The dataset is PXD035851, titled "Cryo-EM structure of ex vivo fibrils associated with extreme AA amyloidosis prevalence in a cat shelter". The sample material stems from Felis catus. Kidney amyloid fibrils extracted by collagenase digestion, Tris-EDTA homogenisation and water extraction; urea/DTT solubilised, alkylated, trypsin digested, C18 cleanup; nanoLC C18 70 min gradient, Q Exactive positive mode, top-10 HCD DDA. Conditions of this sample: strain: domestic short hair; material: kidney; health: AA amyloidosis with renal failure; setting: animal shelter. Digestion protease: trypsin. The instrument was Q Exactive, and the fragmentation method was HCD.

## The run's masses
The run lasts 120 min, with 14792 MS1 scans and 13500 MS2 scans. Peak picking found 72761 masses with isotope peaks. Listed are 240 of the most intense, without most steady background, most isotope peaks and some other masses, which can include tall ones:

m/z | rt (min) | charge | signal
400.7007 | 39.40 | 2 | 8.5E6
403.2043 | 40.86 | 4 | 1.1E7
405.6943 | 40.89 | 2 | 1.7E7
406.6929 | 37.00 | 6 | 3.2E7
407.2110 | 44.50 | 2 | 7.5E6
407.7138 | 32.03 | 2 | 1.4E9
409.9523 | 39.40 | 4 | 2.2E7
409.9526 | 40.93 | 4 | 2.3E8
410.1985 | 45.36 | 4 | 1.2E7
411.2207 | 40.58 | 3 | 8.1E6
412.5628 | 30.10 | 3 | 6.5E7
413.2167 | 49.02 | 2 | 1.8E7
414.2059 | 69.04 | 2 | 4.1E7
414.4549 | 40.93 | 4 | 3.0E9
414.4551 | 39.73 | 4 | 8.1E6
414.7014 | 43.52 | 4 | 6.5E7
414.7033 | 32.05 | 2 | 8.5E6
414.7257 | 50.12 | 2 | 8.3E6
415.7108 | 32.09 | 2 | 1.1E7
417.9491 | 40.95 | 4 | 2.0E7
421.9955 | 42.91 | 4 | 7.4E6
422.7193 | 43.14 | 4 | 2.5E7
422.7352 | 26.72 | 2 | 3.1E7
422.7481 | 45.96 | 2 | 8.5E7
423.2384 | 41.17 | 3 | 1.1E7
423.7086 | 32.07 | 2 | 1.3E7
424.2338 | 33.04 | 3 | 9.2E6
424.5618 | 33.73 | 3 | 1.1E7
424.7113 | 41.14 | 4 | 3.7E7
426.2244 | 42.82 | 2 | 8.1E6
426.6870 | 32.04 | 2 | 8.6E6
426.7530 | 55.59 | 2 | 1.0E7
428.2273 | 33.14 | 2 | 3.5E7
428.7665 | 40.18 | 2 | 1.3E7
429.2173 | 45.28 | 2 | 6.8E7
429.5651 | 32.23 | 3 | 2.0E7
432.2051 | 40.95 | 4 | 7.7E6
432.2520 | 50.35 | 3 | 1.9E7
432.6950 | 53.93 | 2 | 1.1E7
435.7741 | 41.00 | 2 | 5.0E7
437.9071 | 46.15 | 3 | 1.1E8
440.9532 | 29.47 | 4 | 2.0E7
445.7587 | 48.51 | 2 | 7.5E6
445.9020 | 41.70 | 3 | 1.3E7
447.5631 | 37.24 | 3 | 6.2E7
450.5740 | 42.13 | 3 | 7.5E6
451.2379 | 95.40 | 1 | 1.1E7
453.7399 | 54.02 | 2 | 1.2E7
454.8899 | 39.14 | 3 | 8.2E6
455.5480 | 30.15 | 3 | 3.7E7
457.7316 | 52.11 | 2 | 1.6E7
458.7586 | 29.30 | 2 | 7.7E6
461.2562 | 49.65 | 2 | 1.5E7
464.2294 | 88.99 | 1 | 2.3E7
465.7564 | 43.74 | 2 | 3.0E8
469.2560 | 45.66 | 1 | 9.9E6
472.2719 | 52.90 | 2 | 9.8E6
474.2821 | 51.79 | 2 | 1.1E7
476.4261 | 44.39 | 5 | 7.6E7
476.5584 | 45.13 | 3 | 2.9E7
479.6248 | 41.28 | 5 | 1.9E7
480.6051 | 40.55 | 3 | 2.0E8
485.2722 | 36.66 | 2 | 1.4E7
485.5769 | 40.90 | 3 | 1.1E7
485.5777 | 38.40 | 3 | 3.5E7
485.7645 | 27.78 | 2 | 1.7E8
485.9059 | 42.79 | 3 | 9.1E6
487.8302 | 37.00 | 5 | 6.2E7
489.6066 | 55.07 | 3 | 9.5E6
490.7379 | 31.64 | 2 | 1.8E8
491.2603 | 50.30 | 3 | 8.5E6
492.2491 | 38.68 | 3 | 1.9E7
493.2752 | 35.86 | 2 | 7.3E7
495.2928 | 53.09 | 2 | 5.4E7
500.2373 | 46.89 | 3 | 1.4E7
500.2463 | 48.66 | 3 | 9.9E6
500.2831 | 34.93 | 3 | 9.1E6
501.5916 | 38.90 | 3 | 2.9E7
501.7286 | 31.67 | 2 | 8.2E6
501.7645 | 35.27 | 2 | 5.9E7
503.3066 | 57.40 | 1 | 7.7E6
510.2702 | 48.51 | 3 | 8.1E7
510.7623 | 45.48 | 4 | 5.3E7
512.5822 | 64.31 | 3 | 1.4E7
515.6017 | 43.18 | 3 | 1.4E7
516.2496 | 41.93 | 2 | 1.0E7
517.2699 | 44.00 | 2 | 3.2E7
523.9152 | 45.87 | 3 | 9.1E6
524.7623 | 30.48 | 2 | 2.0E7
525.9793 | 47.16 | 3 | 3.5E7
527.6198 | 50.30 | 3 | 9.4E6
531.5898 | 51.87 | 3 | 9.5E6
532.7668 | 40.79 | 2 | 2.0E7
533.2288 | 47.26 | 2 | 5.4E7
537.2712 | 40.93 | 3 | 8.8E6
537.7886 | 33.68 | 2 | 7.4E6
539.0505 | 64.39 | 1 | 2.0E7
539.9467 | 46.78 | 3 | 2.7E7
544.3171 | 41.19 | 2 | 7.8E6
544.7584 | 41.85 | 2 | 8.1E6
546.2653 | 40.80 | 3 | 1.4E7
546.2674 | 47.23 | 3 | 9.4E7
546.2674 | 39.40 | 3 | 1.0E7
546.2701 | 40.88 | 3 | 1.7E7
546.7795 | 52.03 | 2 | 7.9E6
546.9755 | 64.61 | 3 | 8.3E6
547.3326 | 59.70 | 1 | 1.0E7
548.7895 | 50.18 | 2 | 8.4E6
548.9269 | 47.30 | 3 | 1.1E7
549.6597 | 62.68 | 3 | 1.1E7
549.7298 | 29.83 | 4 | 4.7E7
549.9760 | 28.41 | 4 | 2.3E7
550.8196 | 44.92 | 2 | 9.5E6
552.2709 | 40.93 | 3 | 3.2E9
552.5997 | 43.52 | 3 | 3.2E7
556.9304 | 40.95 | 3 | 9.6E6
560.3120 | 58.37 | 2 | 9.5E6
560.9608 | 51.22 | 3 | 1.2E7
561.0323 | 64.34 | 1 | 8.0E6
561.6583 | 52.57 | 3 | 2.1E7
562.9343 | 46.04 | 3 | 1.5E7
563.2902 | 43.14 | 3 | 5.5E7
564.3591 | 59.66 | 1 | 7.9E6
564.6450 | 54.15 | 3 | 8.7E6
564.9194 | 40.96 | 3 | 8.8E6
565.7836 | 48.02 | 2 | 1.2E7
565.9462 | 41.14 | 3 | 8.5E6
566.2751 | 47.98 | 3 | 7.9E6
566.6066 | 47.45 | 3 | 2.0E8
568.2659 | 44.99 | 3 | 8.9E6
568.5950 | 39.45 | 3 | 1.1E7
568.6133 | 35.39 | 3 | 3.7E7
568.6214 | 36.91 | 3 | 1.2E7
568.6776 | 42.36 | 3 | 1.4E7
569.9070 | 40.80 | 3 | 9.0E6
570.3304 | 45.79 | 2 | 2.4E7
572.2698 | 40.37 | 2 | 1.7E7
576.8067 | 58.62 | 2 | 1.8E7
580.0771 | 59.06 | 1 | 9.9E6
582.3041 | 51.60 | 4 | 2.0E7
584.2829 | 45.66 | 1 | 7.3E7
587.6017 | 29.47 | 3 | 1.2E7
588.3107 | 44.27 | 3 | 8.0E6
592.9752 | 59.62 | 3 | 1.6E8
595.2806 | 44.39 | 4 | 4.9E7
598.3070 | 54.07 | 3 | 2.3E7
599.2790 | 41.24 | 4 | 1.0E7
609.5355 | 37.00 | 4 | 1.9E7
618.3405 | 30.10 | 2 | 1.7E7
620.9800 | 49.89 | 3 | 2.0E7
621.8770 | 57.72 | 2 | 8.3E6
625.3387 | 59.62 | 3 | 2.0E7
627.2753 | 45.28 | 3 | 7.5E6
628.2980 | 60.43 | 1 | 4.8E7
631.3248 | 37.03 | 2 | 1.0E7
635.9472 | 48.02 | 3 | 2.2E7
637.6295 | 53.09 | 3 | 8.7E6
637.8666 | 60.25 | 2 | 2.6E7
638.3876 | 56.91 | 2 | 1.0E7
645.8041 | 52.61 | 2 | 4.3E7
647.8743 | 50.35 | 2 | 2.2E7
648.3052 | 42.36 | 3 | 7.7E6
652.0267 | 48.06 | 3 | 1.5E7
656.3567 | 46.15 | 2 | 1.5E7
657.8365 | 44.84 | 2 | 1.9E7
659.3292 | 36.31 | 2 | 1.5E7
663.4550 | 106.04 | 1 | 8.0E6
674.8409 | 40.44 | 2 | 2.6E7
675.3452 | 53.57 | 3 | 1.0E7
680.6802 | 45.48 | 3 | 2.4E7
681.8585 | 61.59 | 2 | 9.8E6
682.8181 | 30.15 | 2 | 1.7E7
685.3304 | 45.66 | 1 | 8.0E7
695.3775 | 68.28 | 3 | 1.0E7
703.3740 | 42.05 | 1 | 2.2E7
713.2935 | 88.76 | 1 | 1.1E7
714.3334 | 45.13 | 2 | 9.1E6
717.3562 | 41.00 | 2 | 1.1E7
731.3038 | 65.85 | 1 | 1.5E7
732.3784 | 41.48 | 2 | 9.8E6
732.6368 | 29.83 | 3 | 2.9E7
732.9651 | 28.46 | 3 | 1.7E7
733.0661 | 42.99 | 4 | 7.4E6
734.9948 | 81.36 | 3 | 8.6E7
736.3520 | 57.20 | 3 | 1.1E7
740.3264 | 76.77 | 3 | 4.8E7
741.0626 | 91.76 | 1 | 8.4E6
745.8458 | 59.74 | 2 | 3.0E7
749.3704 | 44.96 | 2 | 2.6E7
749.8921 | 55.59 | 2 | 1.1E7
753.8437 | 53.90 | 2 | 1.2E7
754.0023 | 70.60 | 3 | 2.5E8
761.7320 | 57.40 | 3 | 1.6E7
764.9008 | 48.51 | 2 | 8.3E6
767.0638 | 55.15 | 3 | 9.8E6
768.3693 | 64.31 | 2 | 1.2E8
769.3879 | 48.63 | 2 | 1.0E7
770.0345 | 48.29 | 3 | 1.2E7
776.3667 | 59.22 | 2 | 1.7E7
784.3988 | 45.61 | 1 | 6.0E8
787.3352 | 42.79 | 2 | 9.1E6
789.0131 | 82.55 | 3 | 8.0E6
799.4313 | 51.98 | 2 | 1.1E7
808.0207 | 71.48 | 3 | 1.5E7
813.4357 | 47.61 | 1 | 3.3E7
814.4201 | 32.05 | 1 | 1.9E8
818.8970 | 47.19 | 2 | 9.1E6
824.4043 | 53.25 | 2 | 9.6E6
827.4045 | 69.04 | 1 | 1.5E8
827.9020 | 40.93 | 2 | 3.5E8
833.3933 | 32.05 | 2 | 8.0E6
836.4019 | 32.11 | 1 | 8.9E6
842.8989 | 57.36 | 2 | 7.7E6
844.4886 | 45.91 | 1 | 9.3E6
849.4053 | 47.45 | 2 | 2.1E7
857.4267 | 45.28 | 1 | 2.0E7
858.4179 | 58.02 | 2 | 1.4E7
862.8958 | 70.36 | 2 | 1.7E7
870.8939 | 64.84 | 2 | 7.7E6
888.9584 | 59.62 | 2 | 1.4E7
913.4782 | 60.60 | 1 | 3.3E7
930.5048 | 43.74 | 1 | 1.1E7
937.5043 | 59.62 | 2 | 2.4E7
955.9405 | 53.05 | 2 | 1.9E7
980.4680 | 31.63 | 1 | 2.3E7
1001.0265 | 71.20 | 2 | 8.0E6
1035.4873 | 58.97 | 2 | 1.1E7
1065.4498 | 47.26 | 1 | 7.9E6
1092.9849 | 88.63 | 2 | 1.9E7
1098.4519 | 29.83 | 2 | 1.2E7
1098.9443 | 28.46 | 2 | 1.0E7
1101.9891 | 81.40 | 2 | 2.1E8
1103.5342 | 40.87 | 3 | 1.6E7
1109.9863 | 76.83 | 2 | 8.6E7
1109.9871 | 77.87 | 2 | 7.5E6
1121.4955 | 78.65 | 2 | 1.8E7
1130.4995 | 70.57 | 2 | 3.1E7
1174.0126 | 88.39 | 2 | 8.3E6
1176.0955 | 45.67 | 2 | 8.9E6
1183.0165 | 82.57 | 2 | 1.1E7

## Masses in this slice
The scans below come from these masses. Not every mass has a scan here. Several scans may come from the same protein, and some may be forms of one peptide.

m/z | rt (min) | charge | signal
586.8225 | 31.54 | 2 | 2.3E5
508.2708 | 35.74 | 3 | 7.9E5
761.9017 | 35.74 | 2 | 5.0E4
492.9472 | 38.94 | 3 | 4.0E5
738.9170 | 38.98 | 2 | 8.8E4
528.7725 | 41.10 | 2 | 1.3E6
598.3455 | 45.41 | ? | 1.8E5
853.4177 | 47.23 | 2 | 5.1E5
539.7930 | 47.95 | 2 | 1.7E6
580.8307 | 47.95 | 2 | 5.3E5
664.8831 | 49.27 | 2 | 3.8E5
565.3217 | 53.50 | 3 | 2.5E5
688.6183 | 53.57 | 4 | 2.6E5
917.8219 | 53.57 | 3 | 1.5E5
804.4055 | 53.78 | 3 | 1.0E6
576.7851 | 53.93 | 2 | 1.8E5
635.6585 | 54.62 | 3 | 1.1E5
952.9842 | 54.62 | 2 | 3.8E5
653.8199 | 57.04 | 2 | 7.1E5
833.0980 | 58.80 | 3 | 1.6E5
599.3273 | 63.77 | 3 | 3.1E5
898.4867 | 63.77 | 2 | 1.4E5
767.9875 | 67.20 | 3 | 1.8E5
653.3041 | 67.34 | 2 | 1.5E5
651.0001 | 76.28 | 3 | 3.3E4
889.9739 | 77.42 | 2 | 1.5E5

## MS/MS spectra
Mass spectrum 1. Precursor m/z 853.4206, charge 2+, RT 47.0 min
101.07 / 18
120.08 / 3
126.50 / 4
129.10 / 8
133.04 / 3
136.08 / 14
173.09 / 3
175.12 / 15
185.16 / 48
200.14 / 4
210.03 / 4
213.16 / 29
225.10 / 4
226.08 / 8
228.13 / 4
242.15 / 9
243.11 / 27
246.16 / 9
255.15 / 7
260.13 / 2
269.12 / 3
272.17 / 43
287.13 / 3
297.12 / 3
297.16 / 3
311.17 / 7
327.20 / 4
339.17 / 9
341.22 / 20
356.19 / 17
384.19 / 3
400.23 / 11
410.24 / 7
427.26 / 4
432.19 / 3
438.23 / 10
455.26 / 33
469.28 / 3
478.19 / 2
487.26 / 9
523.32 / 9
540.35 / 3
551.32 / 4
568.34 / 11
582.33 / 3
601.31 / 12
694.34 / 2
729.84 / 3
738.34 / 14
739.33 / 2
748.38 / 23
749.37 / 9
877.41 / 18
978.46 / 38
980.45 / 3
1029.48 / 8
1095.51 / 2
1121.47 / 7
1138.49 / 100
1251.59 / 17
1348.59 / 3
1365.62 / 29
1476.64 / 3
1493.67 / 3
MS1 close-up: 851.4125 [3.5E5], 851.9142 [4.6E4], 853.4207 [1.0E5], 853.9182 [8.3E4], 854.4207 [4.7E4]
Potential peptides:
1. VIQNIC[+57.0215]TEFNSQPR (prob. 0.99)
Protein: Vitrin (VIT, A0ABI7XN37)
Fragment ions: imm Q 101.07, imm F 120.08, imm C(cam) 133.04, y1 175.12, a2 185.16, internal NI-CO 200.14, b2 213.16, internal NI 228.13, internal IQ 242.15, internal QN 243.11, y2-NH3 255.15, y2 272.17, b3 341.22, internal IQN 356.19, y3 400.23, a4 427.26, b4-NH3 438.23, b4 455.26, internal EFNS 478.19, y4 487.26, a5 540.35, b5-NH3 551.32, b5 568.34, y5 601.31, y12-H2O(2+) 738.34, y6 748.38, y7 877.41, y8 978.46, y9-NH3 1121.47, y9 1138.49, y10 1251.59, y11-NH3 1348.59, y11 1365.62, y12-NH3 1476.64, y12 1493.67

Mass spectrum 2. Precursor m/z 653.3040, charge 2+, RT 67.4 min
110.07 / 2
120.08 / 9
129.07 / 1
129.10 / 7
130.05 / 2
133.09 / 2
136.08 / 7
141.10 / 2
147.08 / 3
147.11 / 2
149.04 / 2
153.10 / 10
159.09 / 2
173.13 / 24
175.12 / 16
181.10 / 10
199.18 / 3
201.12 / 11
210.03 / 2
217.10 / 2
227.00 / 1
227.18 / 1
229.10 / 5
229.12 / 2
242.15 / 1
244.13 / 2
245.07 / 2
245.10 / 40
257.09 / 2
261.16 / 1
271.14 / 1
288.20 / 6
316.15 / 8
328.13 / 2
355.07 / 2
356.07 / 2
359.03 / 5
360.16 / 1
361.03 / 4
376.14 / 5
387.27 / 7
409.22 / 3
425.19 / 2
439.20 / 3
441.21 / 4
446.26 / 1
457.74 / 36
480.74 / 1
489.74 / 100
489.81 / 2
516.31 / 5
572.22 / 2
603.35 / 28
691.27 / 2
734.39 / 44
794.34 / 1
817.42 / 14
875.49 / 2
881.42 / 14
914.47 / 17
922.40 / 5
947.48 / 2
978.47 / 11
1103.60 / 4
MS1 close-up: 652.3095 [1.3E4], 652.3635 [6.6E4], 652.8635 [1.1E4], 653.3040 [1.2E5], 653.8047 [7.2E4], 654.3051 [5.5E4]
Potential peptides:
1. C[+39.9949]LAPM[+15.9949]MSEVLR (prob. 0.70)
Protein: enoyl-CoA hydratase (HADHA, A0ABI7XMS2), if the peptide is right
Fragment ions: y1 175.12, internal EV-CO 201.12, internal PM[+15.9949]-CO 217.10, a2 229.10, internal EV 229.12, internal PM[+15.9949] 245.10, b2 257.09, y2 288.20, internal SEV 316.15, b3 328.13, internal PM[+15.9949]M 376.14, y3 387.27, b4 425.19, y7(2+) 441.21, y8-CH4SO(2+) 457.74, y8-H2O(2+) 480.74, y8(2+) 489.74, y4 516.31, b5 572.22, y5 603.35, y6 734.39, y7-CH4SO 817.42, y7 881.42, y8-CH4SO 914.47, y8 978.47

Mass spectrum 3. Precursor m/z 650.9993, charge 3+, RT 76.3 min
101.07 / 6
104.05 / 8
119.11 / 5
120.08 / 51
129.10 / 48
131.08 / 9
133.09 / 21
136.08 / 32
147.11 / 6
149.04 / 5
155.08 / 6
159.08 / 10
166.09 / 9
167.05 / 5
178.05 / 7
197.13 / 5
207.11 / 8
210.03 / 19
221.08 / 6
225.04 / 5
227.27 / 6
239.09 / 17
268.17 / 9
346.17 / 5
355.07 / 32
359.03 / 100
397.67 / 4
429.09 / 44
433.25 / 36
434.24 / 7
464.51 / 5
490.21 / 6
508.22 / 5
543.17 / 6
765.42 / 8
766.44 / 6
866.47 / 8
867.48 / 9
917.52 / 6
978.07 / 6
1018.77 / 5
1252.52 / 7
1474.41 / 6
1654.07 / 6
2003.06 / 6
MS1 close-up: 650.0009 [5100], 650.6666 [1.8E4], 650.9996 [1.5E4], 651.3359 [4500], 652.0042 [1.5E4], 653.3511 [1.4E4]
Potential peptides: none found

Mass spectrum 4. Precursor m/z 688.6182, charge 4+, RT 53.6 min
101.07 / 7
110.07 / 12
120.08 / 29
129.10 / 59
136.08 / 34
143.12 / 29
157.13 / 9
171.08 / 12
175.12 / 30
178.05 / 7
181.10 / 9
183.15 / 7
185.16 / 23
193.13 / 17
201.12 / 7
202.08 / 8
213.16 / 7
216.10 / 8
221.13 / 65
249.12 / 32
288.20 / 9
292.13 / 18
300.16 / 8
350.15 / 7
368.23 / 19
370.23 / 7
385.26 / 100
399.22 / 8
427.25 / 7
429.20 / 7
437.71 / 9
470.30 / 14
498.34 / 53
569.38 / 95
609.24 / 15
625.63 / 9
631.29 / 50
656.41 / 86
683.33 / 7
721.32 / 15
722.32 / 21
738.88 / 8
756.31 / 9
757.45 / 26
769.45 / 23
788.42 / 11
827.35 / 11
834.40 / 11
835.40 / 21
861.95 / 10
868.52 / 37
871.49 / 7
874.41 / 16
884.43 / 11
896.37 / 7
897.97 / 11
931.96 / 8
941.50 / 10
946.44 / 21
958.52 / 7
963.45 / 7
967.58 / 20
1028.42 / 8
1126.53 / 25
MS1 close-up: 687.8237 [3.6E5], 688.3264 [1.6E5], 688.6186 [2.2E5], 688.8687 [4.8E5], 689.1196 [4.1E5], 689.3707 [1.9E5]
Potential peptides:
1. VLKEVEAVVPDHC[+57.0215]VFASNTSALPIR (prob. 0.99)
Protein: enoyl-CoA hydratase (HADHA, A0ABI7XMS2)
Fragment ions: imm H 110.07, imm F 120.08, y1 175.12, a2 185.16, y3(2+) 193.13, internal SN 202.08, b2 213.16, internal NT 216.10, y2 288.20, internal VEA 300.16, internal PDH 350.15, y3-NH3 368.23, y7-H2O(2+) 370.23, y3 385.26, internal VEAV 399.22, y8-H2O(2+) 427.25, b4 470.30, y4 498.34, internal PDHC[+57.0215]V 609.24, y6 656.41, b13(2+) 738.88, y7 757.45, b7 769.45, b14(2+) 788.42, y15-H2O(2+) 835.40, b15(2+) 861.95, b8 868.52, y8 871.49, y16-NH3(2+) 884.43, y9-NH3 941.50, y9 958.52, b9 967.58

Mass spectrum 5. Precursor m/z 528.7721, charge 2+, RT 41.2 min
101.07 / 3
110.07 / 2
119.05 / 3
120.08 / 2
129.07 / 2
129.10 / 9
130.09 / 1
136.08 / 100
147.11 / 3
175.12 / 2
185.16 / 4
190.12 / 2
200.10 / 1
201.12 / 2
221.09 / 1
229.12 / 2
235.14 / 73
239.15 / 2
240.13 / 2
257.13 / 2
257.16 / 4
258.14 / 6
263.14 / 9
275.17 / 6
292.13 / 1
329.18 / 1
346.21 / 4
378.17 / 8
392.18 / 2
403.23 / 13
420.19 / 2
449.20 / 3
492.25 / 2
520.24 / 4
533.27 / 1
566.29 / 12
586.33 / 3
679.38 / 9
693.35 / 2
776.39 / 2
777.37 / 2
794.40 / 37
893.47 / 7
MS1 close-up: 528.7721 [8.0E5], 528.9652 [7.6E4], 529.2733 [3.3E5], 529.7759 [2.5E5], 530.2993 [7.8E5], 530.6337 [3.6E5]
Potential peptides:
1. YVDLYGAQK (prob. 0.99)
Protein: enoyl-CoA hydratase (HADHA, A0ABI7XMS2)
Fragment ions: imm Q 101.07, internal GA 129.07, y1-H2O 129.10, y1-NH3 130.09, imm Y 136.08, y1 147.11, internal AQ 200.10, internal DL-CO 201.12, internal YG 221.09, internal DL 229.12, a2 235.14, internal GAQ 257.13, y2-H2O 257.16, y2-NH3 258.14, b2 263.14, y2 275.17, internal YGA 292.13, y3-NH3 329.18, y3 346.21, b3 378.17, internal DLY 392.18, y4 403.23, internal YGAQ 420.19, internal DLYG 449.20, y5 566.29, y6 679.38, y7-H2O 776.39, y7-NH3 777.37, y7 794.40, y8 893.47

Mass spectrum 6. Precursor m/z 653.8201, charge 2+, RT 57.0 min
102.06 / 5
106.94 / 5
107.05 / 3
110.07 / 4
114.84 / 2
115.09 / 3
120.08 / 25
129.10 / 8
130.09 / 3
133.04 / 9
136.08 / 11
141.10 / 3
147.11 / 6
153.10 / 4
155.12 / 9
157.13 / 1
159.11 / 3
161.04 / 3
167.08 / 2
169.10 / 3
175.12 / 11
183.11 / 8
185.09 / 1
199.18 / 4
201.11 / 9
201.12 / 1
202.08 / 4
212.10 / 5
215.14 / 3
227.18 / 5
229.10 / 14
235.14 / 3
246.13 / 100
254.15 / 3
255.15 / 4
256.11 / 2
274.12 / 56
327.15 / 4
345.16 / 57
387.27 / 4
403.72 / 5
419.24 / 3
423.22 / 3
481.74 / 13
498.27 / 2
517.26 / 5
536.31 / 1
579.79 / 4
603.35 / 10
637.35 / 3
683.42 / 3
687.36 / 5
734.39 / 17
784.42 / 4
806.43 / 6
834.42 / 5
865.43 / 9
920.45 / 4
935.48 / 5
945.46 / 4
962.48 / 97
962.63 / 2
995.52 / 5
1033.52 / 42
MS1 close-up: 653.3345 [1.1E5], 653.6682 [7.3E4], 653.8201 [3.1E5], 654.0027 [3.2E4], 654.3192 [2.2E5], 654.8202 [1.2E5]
Potential peptides:
1. C[+57.0215]LAPMMSEVLR (prob. 0.99)
Protein: enoyl-CoA hydratase (HADHA, A0ABI7XMS2)
Fragment ions: imm E 102.06, a1 133.04, internal AP-CO 141.10, internal AP 169.10, y1 175.12, internal PM-CO 201.11, internal PM 229.10, a2 246.13, b2-H2O 256.11, b2 274.12, b3-H2O 327.15, b3 345.16, y3 387.27, y8(2+) 481.74, y9(2+) 517.26, y5 603.35, y6 734.39, y7 865.43, y8-NH3 945.46, y8 962.48, y9 1033.52

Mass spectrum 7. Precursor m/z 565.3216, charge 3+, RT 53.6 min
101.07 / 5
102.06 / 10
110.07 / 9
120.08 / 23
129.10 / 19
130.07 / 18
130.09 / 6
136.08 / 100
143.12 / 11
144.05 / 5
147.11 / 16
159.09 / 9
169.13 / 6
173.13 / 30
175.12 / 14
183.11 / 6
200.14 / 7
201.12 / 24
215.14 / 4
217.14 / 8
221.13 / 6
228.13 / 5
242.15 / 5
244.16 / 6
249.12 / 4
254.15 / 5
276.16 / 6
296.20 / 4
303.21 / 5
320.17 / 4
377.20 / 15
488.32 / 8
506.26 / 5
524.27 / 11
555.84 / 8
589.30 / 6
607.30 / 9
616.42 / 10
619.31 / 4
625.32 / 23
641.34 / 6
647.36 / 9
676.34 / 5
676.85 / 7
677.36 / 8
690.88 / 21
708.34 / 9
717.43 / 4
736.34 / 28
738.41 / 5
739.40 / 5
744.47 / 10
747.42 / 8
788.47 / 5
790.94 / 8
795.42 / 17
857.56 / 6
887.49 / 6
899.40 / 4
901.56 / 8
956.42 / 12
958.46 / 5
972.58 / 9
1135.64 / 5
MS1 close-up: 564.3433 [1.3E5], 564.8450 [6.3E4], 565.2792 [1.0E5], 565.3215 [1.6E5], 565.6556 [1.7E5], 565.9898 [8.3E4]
Potential peptides:
1. LSISGTYDLQTVLRK (prob. 0.99)
Protein: Serpin domain-containing protein (SERPINA4, A0ABI7Y024)
Fragment ions: imm Q 101.07, y1-H2O 129.10, y1-NH3 130.09, imm Y 136.08, y1 147.11, a2 173.13, b2-H2O 183.11, y3-NH3(2+) 200.14, b2 201.12, internal LQ 242.15, b3-H2O 296.20, y2 303.21, y5 616.42, y11(2+) 647.36, y12(2+) 690.88, y13-H2O(2+) 738.41, y6 744.47, y13(2+) 747.42, y14(2+) 790.94, y7 857.56, y8 972.58, y9 1135.64
Probably mixed in: YRWTEYGLTFTEK (3+), giving y2 276.16, b2 320.17, y3 377.20, y4 524.27, b4 607.30, y5 625.32, b5 736.34, y7 795.42, b6 899.40, b7 956.42

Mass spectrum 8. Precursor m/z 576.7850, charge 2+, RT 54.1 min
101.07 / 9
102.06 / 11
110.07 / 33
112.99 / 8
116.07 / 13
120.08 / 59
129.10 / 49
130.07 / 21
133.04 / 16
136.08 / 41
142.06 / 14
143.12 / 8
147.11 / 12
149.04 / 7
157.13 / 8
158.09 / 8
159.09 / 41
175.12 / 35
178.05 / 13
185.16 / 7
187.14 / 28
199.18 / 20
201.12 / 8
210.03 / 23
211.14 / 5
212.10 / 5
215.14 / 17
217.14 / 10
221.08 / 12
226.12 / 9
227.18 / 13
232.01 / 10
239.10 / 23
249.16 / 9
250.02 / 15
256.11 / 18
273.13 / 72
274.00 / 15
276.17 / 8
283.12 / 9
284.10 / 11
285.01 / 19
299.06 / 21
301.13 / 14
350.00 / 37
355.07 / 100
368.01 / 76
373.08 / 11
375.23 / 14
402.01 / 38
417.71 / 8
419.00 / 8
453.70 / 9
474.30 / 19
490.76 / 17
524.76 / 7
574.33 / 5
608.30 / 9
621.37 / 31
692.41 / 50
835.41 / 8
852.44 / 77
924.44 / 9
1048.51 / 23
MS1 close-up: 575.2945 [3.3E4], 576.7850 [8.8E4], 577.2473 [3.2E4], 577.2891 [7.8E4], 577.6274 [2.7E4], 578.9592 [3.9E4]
Potential peptides:
1. NWC[+57.0215]AFVVTR (prob. 0.99)
Protein: Elastin microfibril interfacer 1 (EMILIN1, A0ABI7XES5)
Fragment ions: imm F 120.08, imm C(cam) 133.04, y1-NH3 158.09, imm W 159.09, y1 175.12, a2 273.13, y2 276.17, b2-H2O 283.12, b2-NH3 284.10, b2 301.13, y3 375.23, y7-H2O(2+) 417.71, y4 474.30, y5 621.37, y6 692.41, y7-NH3 835.41, y7 852.44

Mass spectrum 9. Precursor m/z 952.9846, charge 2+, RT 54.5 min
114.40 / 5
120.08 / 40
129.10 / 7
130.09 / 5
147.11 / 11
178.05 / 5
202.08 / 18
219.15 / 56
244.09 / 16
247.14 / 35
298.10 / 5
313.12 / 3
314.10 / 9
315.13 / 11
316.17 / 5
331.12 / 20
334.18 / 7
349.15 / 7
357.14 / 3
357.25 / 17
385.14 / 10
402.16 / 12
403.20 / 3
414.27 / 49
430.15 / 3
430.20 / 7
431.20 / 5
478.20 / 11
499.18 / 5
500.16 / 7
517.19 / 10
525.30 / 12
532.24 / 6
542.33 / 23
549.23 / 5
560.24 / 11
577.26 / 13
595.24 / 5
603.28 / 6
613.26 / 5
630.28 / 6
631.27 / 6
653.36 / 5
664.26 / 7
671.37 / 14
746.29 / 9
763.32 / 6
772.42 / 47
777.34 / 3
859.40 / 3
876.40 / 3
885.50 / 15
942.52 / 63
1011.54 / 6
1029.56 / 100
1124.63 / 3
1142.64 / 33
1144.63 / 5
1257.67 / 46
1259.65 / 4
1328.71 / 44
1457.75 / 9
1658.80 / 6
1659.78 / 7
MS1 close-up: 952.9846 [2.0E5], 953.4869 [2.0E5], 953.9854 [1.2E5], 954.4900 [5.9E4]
Potential peptides:
1. VFSNEADLSGITEQGPLK (prob. 0.99)
Protein: Serpin domain-containing protein (SERPINA4, A0ABI7Y024)
Fragment ions: imm F 120.08, y1-H2O 129.10, y1-NH3 130.09, y1 147.11, internal SN 202.08, a2 219.15, internal NE 244.09, b2 247.14, internal SNE-H2O 313.12, internal NEA 315.13, b3-H2O 316.17, internal SNE 331.12, b3 334.18, internal FSN 349.15, y3 357.25, internal SNEA 402.16, y4 414.27, b4-H2O 430.20, b4-NH3 431.20, internal FSNE 478.20, y5-NH3 525.30, y5 542.33, b5-NH3 560.24, b5 577.26, b6-NH3 631.27, y6-H2O 653.36, y6 671.37, b7-NH3 746.29, b7 763.32, y7 772.42, b8 876.40, y8 885.50, y9 942.52, y10-H2O 1011.54, y10 1029.56, y11-H2O 1124.63, y11 1142.64, y12 1257.67, y13 1328.71, y14 1457.75

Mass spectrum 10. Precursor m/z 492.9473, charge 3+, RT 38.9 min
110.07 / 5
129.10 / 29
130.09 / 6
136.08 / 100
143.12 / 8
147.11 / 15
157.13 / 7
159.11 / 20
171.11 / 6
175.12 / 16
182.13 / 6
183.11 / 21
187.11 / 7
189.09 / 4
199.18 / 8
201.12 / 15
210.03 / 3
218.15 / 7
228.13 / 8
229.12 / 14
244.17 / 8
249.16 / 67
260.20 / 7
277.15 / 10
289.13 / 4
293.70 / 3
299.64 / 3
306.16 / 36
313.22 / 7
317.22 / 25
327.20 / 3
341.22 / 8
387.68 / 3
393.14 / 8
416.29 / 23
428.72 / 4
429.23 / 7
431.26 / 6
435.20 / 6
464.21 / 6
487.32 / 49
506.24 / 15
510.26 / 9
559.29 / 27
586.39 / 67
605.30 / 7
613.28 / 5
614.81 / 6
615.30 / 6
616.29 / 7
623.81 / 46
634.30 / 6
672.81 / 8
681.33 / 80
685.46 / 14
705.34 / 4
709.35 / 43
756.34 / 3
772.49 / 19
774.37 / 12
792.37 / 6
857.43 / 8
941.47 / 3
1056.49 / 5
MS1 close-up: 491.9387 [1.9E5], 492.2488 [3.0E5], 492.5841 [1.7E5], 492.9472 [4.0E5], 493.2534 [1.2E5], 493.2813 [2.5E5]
Potential peptides:
1. TSKDTTASVVAVGLK (prob. 0.99)
Protein: enoyl-CoA hydratase (HADHA, A0ABI7XMS2)
Fragment ions: y1-H2O 129.10, y1-NH3 130.09, y1 147.11, y3(2+) 159.11, b2 189.09, internal AVG 228.13, y5(2+) 244.17, y2 260.20, y6(2+) 293.70, y3 317.22, internal VAVG 327.20, internal AVGL 341.22, b8-H2O(2+) 387.68, y4 416.29, y5 487.32, y6 586.39, b6-H2O 616.29, b6 634.30, y7 685.46, b7 705.34, y8 772.49, b8-H2O 774.37, b8 792.37

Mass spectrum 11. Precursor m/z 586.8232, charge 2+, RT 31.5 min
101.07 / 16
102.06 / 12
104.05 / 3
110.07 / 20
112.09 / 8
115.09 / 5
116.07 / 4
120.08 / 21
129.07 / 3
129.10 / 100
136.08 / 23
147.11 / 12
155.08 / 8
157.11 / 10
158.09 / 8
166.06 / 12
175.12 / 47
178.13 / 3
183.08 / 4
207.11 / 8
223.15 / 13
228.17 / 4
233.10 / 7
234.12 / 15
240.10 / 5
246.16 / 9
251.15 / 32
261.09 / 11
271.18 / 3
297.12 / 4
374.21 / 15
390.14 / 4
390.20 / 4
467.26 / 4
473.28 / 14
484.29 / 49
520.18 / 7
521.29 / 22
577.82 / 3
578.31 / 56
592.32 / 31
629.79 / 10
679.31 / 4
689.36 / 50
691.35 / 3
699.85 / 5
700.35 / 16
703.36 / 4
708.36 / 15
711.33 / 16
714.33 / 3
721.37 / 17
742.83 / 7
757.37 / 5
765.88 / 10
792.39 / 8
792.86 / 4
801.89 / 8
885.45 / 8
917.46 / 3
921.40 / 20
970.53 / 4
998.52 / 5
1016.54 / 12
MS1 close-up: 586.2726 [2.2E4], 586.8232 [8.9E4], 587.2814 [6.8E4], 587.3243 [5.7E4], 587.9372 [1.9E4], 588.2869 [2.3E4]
Potential peptides:
1. RVLDSEGQLR (prob. 0.99)
Protein: Elastin microfibril interfacer 1 (EMILIN1, A0ABI7XES5)
Fragment ions: imm Q 101.07, imm E 102.06, imm R-NH3 112.09, y1-H2O 157.11, y1-NH3 158.09, y1 175.12, y2-NH3 271.18, b4-NH3 467.26, y4 473.28, b4 484.29, p-H2O(2+) 577.82, p-NH3(2+) 578.31, y6 689.36, b6 700.35, b8 885.45, y8 917.46, a9 970.53, b9 998.52, y9 1016.54

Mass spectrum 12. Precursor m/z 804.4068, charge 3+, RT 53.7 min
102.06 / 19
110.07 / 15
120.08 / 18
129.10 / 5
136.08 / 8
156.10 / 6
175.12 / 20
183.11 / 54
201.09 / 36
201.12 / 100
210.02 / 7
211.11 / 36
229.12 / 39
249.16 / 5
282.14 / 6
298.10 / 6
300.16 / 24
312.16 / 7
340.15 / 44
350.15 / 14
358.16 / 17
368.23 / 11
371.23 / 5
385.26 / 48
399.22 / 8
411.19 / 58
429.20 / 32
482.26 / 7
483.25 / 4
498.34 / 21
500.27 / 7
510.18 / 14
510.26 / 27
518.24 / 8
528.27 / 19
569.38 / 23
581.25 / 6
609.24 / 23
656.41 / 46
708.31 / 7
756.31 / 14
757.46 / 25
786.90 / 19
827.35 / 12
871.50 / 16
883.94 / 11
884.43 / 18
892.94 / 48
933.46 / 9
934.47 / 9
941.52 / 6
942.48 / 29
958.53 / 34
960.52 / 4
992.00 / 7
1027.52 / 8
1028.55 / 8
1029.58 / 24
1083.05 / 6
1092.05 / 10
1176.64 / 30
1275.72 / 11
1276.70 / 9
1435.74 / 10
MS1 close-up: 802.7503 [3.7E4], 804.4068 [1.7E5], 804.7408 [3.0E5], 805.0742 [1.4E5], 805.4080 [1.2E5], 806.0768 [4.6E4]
Against scan 4, the neutral mass is about 340.25 Da lighter. The peaks in common include scan 4's y1, y3, y4, y6, y7, y8 and y9. Shifted by that mass: scan 4's b7 to 429.20 (b4 here), b8 to 528.27 (b5 here).
Potential peptides:
1. EVEAVVPDHC[+57.0215]VFASNTSALPIR (prob. 0.99)
Protein: enoyl-CoA hydratase (HADHA, A0ABI7XMS2)
Fragment ions: a1 102.06, imm H 110.07, imm F 120.08, y1 175.12, internal EA 201.09, a2 201.12, b2-H2O 211.11, b2 229.12, internal VEA-H2O 282.14, internal HC[+57.0215] 298.10, internal VEA 300.16, internal VPD 312.16, b3-H2O 340.15, internal PDH 350.15, b3 358.16, y3-NH3 368.23, y3 385.26, internal VEAV 399.22, b4-H2O 411.19, b4 429.20, y4 498.34, a5 500.27, internal PDHC[+57.0215] 510.18, b5-H2O 510.26, b5 528.27, y5 569.38, internal PDHC[+57.0215]V 609.24, y6 656.41, internal PDHC[+57.0215]VF 756.31, y7 757.46, y14(2+) 786.90, y8 871.50, y16-H2O(2+) 883.94, y16-NH3(2+) 884.43, y16(2+) 892.94, y17-H2O(2+) 933.46, y17(2+) 942.48, y9 958.53, y18(2+) 992.00, y19(2+) 1027.52, y10 1029.58, y20-H2O(2+) 1083.05, y20(2+) 1092.05, y11 1176.64, y12 1275.72, y13 1435.74

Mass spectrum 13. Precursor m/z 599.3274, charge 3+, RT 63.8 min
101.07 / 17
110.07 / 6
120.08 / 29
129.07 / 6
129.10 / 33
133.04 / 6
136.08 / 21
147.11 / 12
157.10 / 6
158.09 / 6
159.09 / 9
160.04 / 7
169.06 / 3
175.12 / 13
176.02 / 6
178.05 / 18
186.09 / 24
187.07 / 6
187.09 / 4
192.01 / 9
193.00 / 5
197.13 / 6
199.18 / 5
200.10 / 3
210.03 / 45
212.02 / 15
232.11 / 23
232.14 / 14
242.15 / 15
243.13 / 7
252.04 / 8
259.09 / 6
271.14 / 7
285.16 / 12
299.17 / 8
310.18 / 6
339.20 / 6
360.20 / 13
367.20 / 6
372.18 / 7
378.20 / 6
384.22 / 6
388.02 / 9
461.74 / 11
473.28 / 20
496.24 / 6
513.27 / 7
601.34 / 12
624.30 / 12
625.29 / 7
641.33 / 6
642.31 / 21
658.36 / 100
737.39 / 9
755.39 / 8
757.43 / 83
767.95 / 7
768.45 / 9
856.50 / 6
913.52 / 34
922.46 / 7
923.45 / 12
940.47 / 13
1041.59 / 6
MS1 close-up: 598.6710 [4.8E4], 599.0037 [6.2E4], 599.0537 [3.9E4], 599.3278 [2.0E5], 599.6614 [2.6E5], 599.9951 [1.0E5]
Potential peptides:
1. QAALEELQGVVGQLQGR (prob. 0.99)
Protein: Elastin microfibril interfacer 1 (EMILIN1, A0ABI7XES5)
Fragment ions: a1 101.07, internal GV-CO 129.10, internal GV 157.10, y1-NH3 158.09, y1 175.12, internal QG 186.09, b2 200.10, y2 232.14, internal LQ 242.15, internal LE 243.13, internal EE 259.09, b3 271.14, internal QGV 285.16, internal LQG 299.17, y3 360.20, b4-NH3 367.20, internal LEE 372.18, b4 384.22, y4 473.28, b5-NH3 496.24, b5 513.27, y5 601.34, b6-H2O 624.30, b6-NH3 625.29, y6-NH3 641.33, b6 642.31, y6 658.36, b7-H2O 737.39, b7 755.39, y7 757.43, y8 856.50, y9 913.52, b9-H2O 922.46, b9-NH3 923.45, b9 940.47, y10 1041.59

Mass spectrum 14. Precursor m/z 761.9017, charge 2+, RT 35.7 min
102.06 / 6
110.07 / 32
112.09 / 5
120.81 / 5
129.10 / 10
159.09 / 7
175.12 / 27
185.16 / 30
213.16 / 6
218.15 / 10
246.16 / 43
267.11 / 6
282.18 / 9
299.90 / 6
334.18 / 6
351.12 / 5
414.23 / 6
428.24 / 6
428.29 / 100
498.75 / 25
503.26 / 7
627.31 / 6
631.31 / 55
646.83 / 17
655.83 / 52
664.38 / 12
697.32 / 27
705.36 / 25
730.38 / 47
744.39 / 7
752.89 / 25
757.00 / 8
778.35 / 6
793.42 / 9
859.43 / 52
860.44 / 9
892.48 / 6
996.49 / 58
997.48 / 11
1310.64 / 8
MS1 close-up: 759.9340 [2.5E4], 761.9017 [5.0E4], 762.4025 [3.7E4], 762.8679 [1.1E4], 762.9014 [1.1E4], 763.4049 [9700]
Potential peptides:
1. LVGSGLHEVGAAGEAR (prob. 0.99)
Protein: Elastin microfibril interfacer 1 (EMILIN1, A0ABI7XES5)
Fragment ions: imm E 102.06, imm H 110.07, imm R-NH3 112.09, y1 175.12, a2 185.16, b2 213.16, y2 246.16, internal HE 267.11, b5 414.23, y10(2+) 498.75, y5 503.26, y13(2+) 627.31, y7 631.31, y14(2+) 655.83, b7 664.38, y15(2+) 705.36, y8 730.38, p-H2O(2+) 752.89, b8 793.42, y9 859.43, b9 892.48, y10 996.49, y14 1310.64

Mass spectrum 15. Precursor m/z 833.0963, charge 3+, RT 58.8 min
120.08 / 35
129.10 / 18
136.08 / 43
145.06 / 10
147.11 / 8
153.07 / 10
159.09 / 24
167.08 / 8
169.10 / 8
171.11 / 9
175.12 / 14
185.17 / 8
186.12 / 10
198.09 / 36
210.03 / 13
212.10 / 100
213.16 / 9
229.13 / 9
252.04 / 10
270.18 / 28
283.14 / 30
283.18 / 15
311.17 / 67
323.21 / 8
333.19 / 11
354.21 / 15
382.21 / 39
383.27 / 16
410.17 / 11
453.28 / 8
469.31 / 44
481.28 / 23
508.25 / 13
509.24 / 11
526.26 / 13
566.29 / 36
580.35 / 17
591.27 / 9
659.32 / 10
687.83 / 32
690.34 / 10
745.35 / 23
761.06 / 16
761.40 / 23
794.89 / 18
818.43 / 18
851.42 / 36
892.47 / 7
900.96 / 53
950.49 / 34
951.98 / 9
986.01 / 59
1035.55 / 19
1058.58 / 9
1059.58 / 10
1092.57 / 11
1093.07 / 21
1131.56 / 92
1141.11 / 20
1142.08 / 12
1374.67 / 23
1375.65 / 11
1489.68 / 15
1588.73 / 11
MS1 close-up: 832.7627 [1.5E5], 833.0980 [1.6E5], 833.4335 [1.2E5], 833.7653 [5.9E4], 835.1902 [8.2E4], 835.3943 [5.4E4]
Potential peptides:
1. GSAPNVAVVIVDGWPTDKVEEASR selected as M+1 (prob. 0.99)
Protein: Vitrin (VIT, A0ABI7XN37)
Fragment ions: b2 145.06, imm W 159.09, internal AP 169.10, internal VA 171.11, y1 175.12, internal VI-CO 185.17, b3-H2O 198.09, internal PN 212.10, internal VI 213.16, internal VAV 270.18, internal PNV 311.17, y3 333.19, internal APNV 382.21, internal AVVI 383.27, b5-NH3 410.17, b6-H2O 508.25, b6-NH3 509.24, b6 526.26, y10(2+) 566.29, y5 591.27, y11(2+) 659.32, y12(2+) 687.83, y6 690.34, y13(2+) 745.35, y14(2+) 794.89, y7 818.43, y15(2+) 851.42, y16(2+) 900.96, y17(2+) 950.49, y18(2+) 986.01, y19(2+) 1035.55, y20(2+) 1092.57, y20(2+)+i 1093.07, y10 1131.56, y21(2+) 1141.11, y12 1374.67, y13 1489.68

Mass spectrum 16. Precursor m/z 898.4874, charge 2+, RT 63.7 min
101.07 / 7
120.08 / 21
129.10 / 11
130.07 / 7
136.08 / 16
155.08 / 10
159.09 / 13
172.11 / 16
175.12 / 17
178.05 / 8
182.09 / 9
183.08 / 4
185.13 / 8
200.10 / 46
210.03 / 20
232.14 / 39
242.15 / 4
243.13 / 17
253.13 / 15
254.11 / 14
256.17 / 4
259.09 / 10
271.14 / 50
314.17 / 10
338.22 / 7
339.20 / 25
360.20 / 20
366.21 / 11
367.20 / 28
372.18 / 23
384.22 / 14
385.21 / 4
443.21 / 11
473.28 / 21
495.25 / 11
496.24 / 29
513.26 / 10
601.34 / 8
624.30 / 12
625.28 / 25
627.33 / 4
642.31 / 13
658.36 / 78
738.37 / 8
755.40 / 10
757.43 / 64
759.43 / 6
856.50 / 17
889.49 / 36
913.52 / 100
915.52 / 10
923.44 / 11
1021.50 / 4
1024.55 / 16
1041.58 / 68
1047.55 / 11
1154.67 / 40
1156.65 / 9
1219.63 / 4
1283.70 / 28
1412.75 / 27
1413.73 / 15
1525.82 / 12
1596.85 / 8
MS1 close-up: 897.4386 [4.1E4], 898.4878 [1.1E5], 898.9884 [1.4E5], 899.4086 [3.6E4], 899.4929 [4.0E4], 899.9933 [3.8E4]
The same neutral mass as scan 13, at another charge and at about the same time. The peaks in common include that scan's y3, y4, y5, y6, y7, y8, y9 and y10.
Potential peptides:
1. QAALEELQGVVGQLQGR (prob. 0.99)
Protein: Elastin microfibril interfacer 1 (EMILIN1, A0ABI7XES5)
Fragment ions: a1 101.07, a2 172.11, y1 175.12, b2-H2O 182.09, b2-NH3 183.08, internal AL 185.13, b2 200.10, y2 232.14, internal LQ 242.15, internal LE 243.13, b3-H2O 253.13, b3-NH3 254.11, internal AAL 256.17, internal EE 259.09, b3 271.14, internal ALE 314.17, y3 360.20, b4-H2O 366.21, b4-NH3 367.20, internal LEE 372.18, b4 384.22, internal ALEE 443.21, y4 473.28, b5-H2O 495.25, b5-NH3 496.24, b5 513.26, y5 601.34, b6-H2O 624.30, b6-NH3 625.28, b6 642.31, y6 658.36, b7-NH3 738.37, b7 755.40, y7 757.43, y8 856.50, p-H2O(2+) 889.49, y9 913.52, y10-NH3 1024.55, y10 1041.58, y11 1154.67, y12 1283.70, y13 1412.75, y14 1525.82

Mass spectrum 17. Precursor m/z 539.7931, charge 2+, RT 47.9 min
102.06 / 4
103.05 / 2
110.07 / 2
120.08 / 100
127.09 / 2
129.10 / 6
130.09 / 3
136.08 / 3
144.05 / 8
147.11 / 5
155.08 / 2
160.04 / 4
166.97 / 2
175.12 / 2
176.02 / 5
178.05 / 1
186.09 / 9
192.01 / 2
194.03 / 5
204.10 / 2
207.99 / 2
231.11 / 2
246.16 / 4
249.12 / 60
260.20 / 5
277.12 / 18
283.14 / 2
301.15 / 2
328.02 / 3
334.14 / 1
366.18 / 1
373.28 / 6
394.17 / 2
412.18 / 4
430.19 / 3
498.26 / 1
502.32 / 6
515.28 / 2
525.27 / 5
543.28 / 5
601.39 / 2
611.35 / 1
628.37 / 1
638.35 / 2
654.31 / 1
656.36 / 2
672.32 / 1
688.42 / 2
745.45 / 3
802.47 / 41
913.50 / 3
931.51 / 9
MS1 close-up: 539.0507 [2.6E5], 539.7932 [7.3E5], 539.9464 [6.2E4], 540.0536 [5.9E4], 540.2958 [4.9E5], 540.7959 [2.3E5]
Potential peptides:
1. FEGGSVELLK (prob. 0.99)
Protein: enoyl-CoA hydratase (HADHA, A0ABI7XMS2)
Fragment ions: imm E 102.06, imm F 120.08, y1-H2O 129.10, y1-NH3 130.09, y1 147.11, a2 249.12, y2 260.20, b2 277.12, internal GGSV 301.15, b3 334.14, y3 373.28, y4 502.32, y5 601.39, y6 688.42, y7 745.45, y8 802.47, y9-H2O 913.50, y9 931.51

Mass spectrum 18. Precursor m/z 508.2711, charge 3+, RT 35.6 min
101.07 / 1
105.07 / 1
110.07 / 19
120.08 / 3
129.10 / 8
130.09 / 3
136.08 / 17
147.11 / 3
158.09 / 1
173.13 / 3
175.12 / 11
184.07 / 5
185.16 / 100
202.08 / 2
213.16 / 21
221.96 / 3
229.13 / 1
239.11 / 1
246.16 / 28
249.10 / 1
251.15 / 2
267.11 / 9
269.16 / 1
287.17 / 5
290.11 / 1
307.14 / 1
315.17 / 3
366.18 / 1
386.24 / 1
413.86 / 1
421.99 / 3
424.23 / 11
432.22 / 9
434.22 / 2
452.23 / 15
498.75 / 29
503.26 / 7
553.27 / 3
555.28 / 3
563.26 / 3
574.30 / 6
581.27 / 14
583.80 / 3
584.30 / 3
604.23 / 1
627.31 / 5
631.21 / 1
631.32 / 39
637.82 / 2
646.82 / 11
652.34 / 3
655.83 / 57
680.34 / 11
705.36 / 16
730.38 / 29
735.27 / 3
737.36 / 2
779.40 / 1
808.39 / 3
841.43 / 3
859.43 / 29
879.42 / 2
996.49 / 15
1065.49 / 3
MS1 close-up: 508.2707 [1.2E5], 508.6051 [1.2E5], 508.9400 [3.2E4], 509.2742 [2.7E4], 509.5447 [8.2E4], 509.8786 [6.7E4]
The same neutral mass as scan 14, in a different charge state and at about the same time. Recurring here: that scan's y7, y8, y9, y10, y10(2+), y13(2+), y14(2+) and y15(2+).
Potential peptides:
1. LVGSGLHEVGAAGEAR (prob. 0.99)
Protein: Elastin microfibril interfacer 1 (EMILIN1, A0ABI7XES5)
Fragment ions: imm H 110.07, y1-NH3 158.09, y1 175.12, internal GSG-H2O 184.07, a2 185.16, internal GSG 202.08, b2 213.16, y2-NH3 229.13, internal HE-CO 239.11, y2 246.16, internal HE-H2O 249.10, internal LH 251.15, internal HE 267.11, internal GSGL 315.17, internal HEV 366.18, y4 432.22, y10(2+) 498.75, y5 503.26, y11(2+) 555.28, y6 574.30, y12(2+) 583.80, y12(2+)+i 584.30, y13(2+) 627.31, y7 631.32, y14-H2O(2+) 646.82, y14(2+) 655.83, y15(2+) 705.36, y8 730.38, y9 859.43, y10 996.49

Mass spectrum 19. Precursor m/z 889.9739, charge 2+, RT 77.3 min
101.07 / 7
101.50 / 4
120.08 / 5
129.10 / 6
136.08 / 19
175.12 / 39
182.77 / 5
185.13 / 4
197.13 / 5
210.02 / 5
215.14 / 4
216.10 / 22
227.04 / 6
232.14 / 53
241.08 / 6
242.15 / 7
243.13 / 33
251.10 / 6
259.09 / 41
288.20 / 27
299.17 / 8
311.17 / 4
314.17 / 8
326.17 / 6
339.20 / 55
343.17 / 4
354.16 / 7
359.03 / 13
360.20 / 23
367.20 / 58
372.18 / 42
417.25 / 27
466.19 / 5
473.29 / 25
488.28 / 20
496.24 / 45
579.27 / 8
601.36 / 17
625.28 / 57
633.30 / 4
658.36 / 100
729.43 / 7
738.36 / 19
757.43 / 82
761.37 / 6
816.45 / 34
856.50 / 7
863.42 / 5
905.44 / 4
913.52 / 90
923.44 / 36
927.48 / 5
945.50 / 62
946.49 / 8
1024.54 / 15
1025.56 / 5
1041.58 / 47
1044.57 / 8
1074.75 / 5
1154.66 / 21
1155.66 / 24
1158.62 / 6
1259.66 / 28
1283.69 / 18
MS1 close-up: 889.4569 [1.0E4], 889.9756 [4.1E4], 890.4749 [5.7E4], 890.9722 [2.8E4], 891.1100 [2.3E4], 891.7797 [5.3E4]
Relative to scan 16, the neutral mass is about 17.03 Da lighter. Shared peaks include scan 16's y4, y6, y7, y8, y9, y10, y11 and y12. Moved by the same mass: scan 16's b4 to 367.20, b5 to 496.24, b6 to 625.28, b7 to 738.36.
Potential peptides:
1. [-17.0265]-QAALEELQGVVGQLQGR (prob. 0.99)
Protein: Elastin microfibril interfacer 1 (EMILIN1, A0ABI7XES5)
Fragment ions: imm Q 101.07, y1 175.12, internal AL 185.13, internal LE-CO 215.14, y2 232.14, internal EE-H2O 241.08, internal LQ 242.15, internal LE 243.13, internal EE 259.09, internal LQG 299.17, internal ALE 314.17, a4 339.20, y3-NH3 343.17, internal LEE-H2O 354.16, y3 360.20, b4 367.20, internal LEE 372.18, y4 473.29, b5 496.24, b6 625.28, y6 658.36, b7 738.36, y7 757.43, y8 856.50, b9-H2O 905.44, y9 913.52, b9 923.44, y10-NH3 1024.54, y10 1041.58, y11 1154.66, y11+i 1155.66, y12 1283.69

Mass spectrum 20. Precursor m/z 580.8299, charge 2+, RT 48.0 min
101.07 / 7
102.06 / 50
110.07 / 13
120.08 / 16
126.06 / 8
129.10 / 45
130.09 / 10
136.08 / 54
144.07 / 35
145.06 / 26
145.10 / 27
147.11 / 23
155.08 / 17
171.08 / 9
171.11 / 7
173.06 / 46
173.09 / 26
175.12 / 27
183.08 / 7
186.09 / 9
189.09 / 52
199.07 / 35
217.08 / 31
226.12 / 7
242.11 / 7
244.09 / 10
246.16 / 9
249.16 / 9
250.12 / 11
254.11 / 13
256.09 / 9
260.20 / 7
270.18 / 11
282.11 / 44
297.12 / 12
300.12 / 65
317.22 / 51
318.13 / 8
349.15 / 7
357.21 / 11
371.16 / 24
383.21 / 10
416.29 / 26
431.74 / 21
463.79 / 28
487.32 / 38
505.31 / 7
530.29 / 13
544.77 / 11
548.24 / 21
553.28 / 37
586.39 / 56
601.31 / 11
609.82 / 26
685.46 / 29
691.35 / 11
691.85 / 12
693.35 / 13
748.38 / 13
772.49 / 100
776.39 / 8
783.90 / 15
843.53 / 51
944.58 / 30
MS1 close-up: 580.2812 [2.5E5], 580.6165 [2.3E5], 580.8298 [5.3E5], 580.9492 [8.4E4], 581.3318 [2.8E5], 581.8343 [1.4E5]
Compared with scan 10, this peptide measures about 316.17 Da lighter. The peaks in common include scan 10's y1, y2, y3, y4, y5, y6, y7 and y8. Moved by the same mass: scan 10's b6 to 318.13 (b3 here).
Potential peptides:
1. DTTASVVAVGLK (prob. 0.99)
Protein: enoyl-CoA hydratase (HADHA, A0ABI7XMS2)
Fragment ions: y1-H2O 129.10, y1-NH3 130.09, internal TA-CO 145.10, y1 147.11, internal TA-H2O 155.08, internal VA 171.11, internal TA 173.09, a2 189.09, b2-H2O 199.07, b2 217.08, y2 260.20, internal VVA 270.18, b3-H2O 300.12, y3 317.22, b3 318.13, internal ASVV 357.21, b4-H2O 371.16, y4 416.29, y10-H2O(2+) 463.79, y5 487.32, y6 586.39, y7 685.46, y8 772.49, y9 843.53, y10 944.58

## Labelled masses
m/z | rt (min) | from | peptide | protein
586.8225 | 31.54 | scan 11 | RVLDSEGQLR | EMILIN1
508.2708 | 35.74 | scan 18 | LVGSGLHEVGAAGEAR | EMILIN1
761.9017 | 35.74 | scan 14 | LVGSGLHEVGAAGEAR | EMILIN1
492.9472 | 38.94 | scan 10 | TSKDTTASVVAVGLK | HADHA
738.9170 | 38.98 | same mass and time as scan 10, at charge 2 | TSKDTTASVVAVGLK | HADHA
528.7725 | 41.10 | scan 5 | YVDLYGAQK | HADHA
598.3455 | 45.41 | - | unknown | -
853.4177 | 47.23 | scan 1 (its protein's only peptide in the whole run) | VIQNIC[+57.0215]TEFNSQPR | VIT (rests on one peptide)
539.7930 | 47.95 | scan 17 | FEGGSVELLK | HADHA
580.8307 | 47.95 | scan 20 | DTTASVVAVGLK | HADHA
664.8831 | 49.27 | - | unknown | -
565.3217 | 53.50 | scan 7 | LSISGTYDLQTVLRK | SERPINA4
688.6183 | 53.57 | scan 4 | VLKEVEAVVPDHC[+57.0215]VFASNTSALPIR | HADHA
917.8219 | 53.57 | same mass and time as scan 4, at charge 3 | VLKEVEAVVPDHC[+57.0215]VFASNTSALPIR | HADHA
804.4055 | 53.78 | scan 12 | EVEAVVPDHC[+57.0215]VFASNTSALPIR | HADHA
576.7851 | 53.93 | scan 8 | NWC[+57.0215]AFVVTR | EMILIN1
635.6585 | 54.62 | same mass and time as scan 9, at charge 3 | VFSNEADLSGITEQGPLK | SERPINA4
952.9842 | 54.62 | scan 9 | VFSNEADLSGITEQGPLK | SERPINA4
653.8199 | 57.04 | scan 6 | C[+57.0215]LAPMMSEVLR | HADHA
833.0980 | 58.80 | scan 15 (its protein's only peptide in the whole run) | GSAPNVAVVIVDGWPTDKVEEASR selected as M+1 | VIT (rests on one peptide)
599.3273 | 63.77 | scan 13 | QAALEELQGVVGQLQGR | EMILIN1
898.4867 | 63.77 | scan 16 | QAALEELQGVVGQLQGR | EMILIN1
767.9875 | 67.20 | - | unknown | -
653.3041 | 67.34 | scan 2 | C[+39.9949]LAPM[+15.9949]MSEVLR (uncertain) | HADHA, if the peptide is right
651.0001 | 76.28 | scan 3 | unknown | -
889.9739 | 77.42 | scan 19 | [-17.0265]-QAALEELQGVVGQLQGR | EMILIN1

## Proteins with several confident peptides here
- Scans 1 and 15: 2 peptides of Vitrin (VIT, A0ABI7XN37). These scans cover residues 407-430 and 679-692 of its 693 residues.
- Scans 4, 5, 6, 10, 12, 17 and 20: 7 peptides of enoyl-CoA hydratase (HADHA, A0ABI7XMS2). These scans cover residues 458-482, 517-531, 550-560, 611-620 and 748-756 of its 791 residues. Scan 2 may belong here too.
- Scans 7 and 9: 2 peptides of Serpin domain-containing protein (SERPINA4, A0ABI7Y024). These scans cover residues 382-396 and 402-419 of its 500 residues.
- Scans 8, 11, 13, 14, 16, 18 and 19: 4 peptides of Elastin microfibril interfacer 1 (EMILIN1, A0ABI7XES5). These scans cover residues 58-66 and 509-551 of its 1022 residues.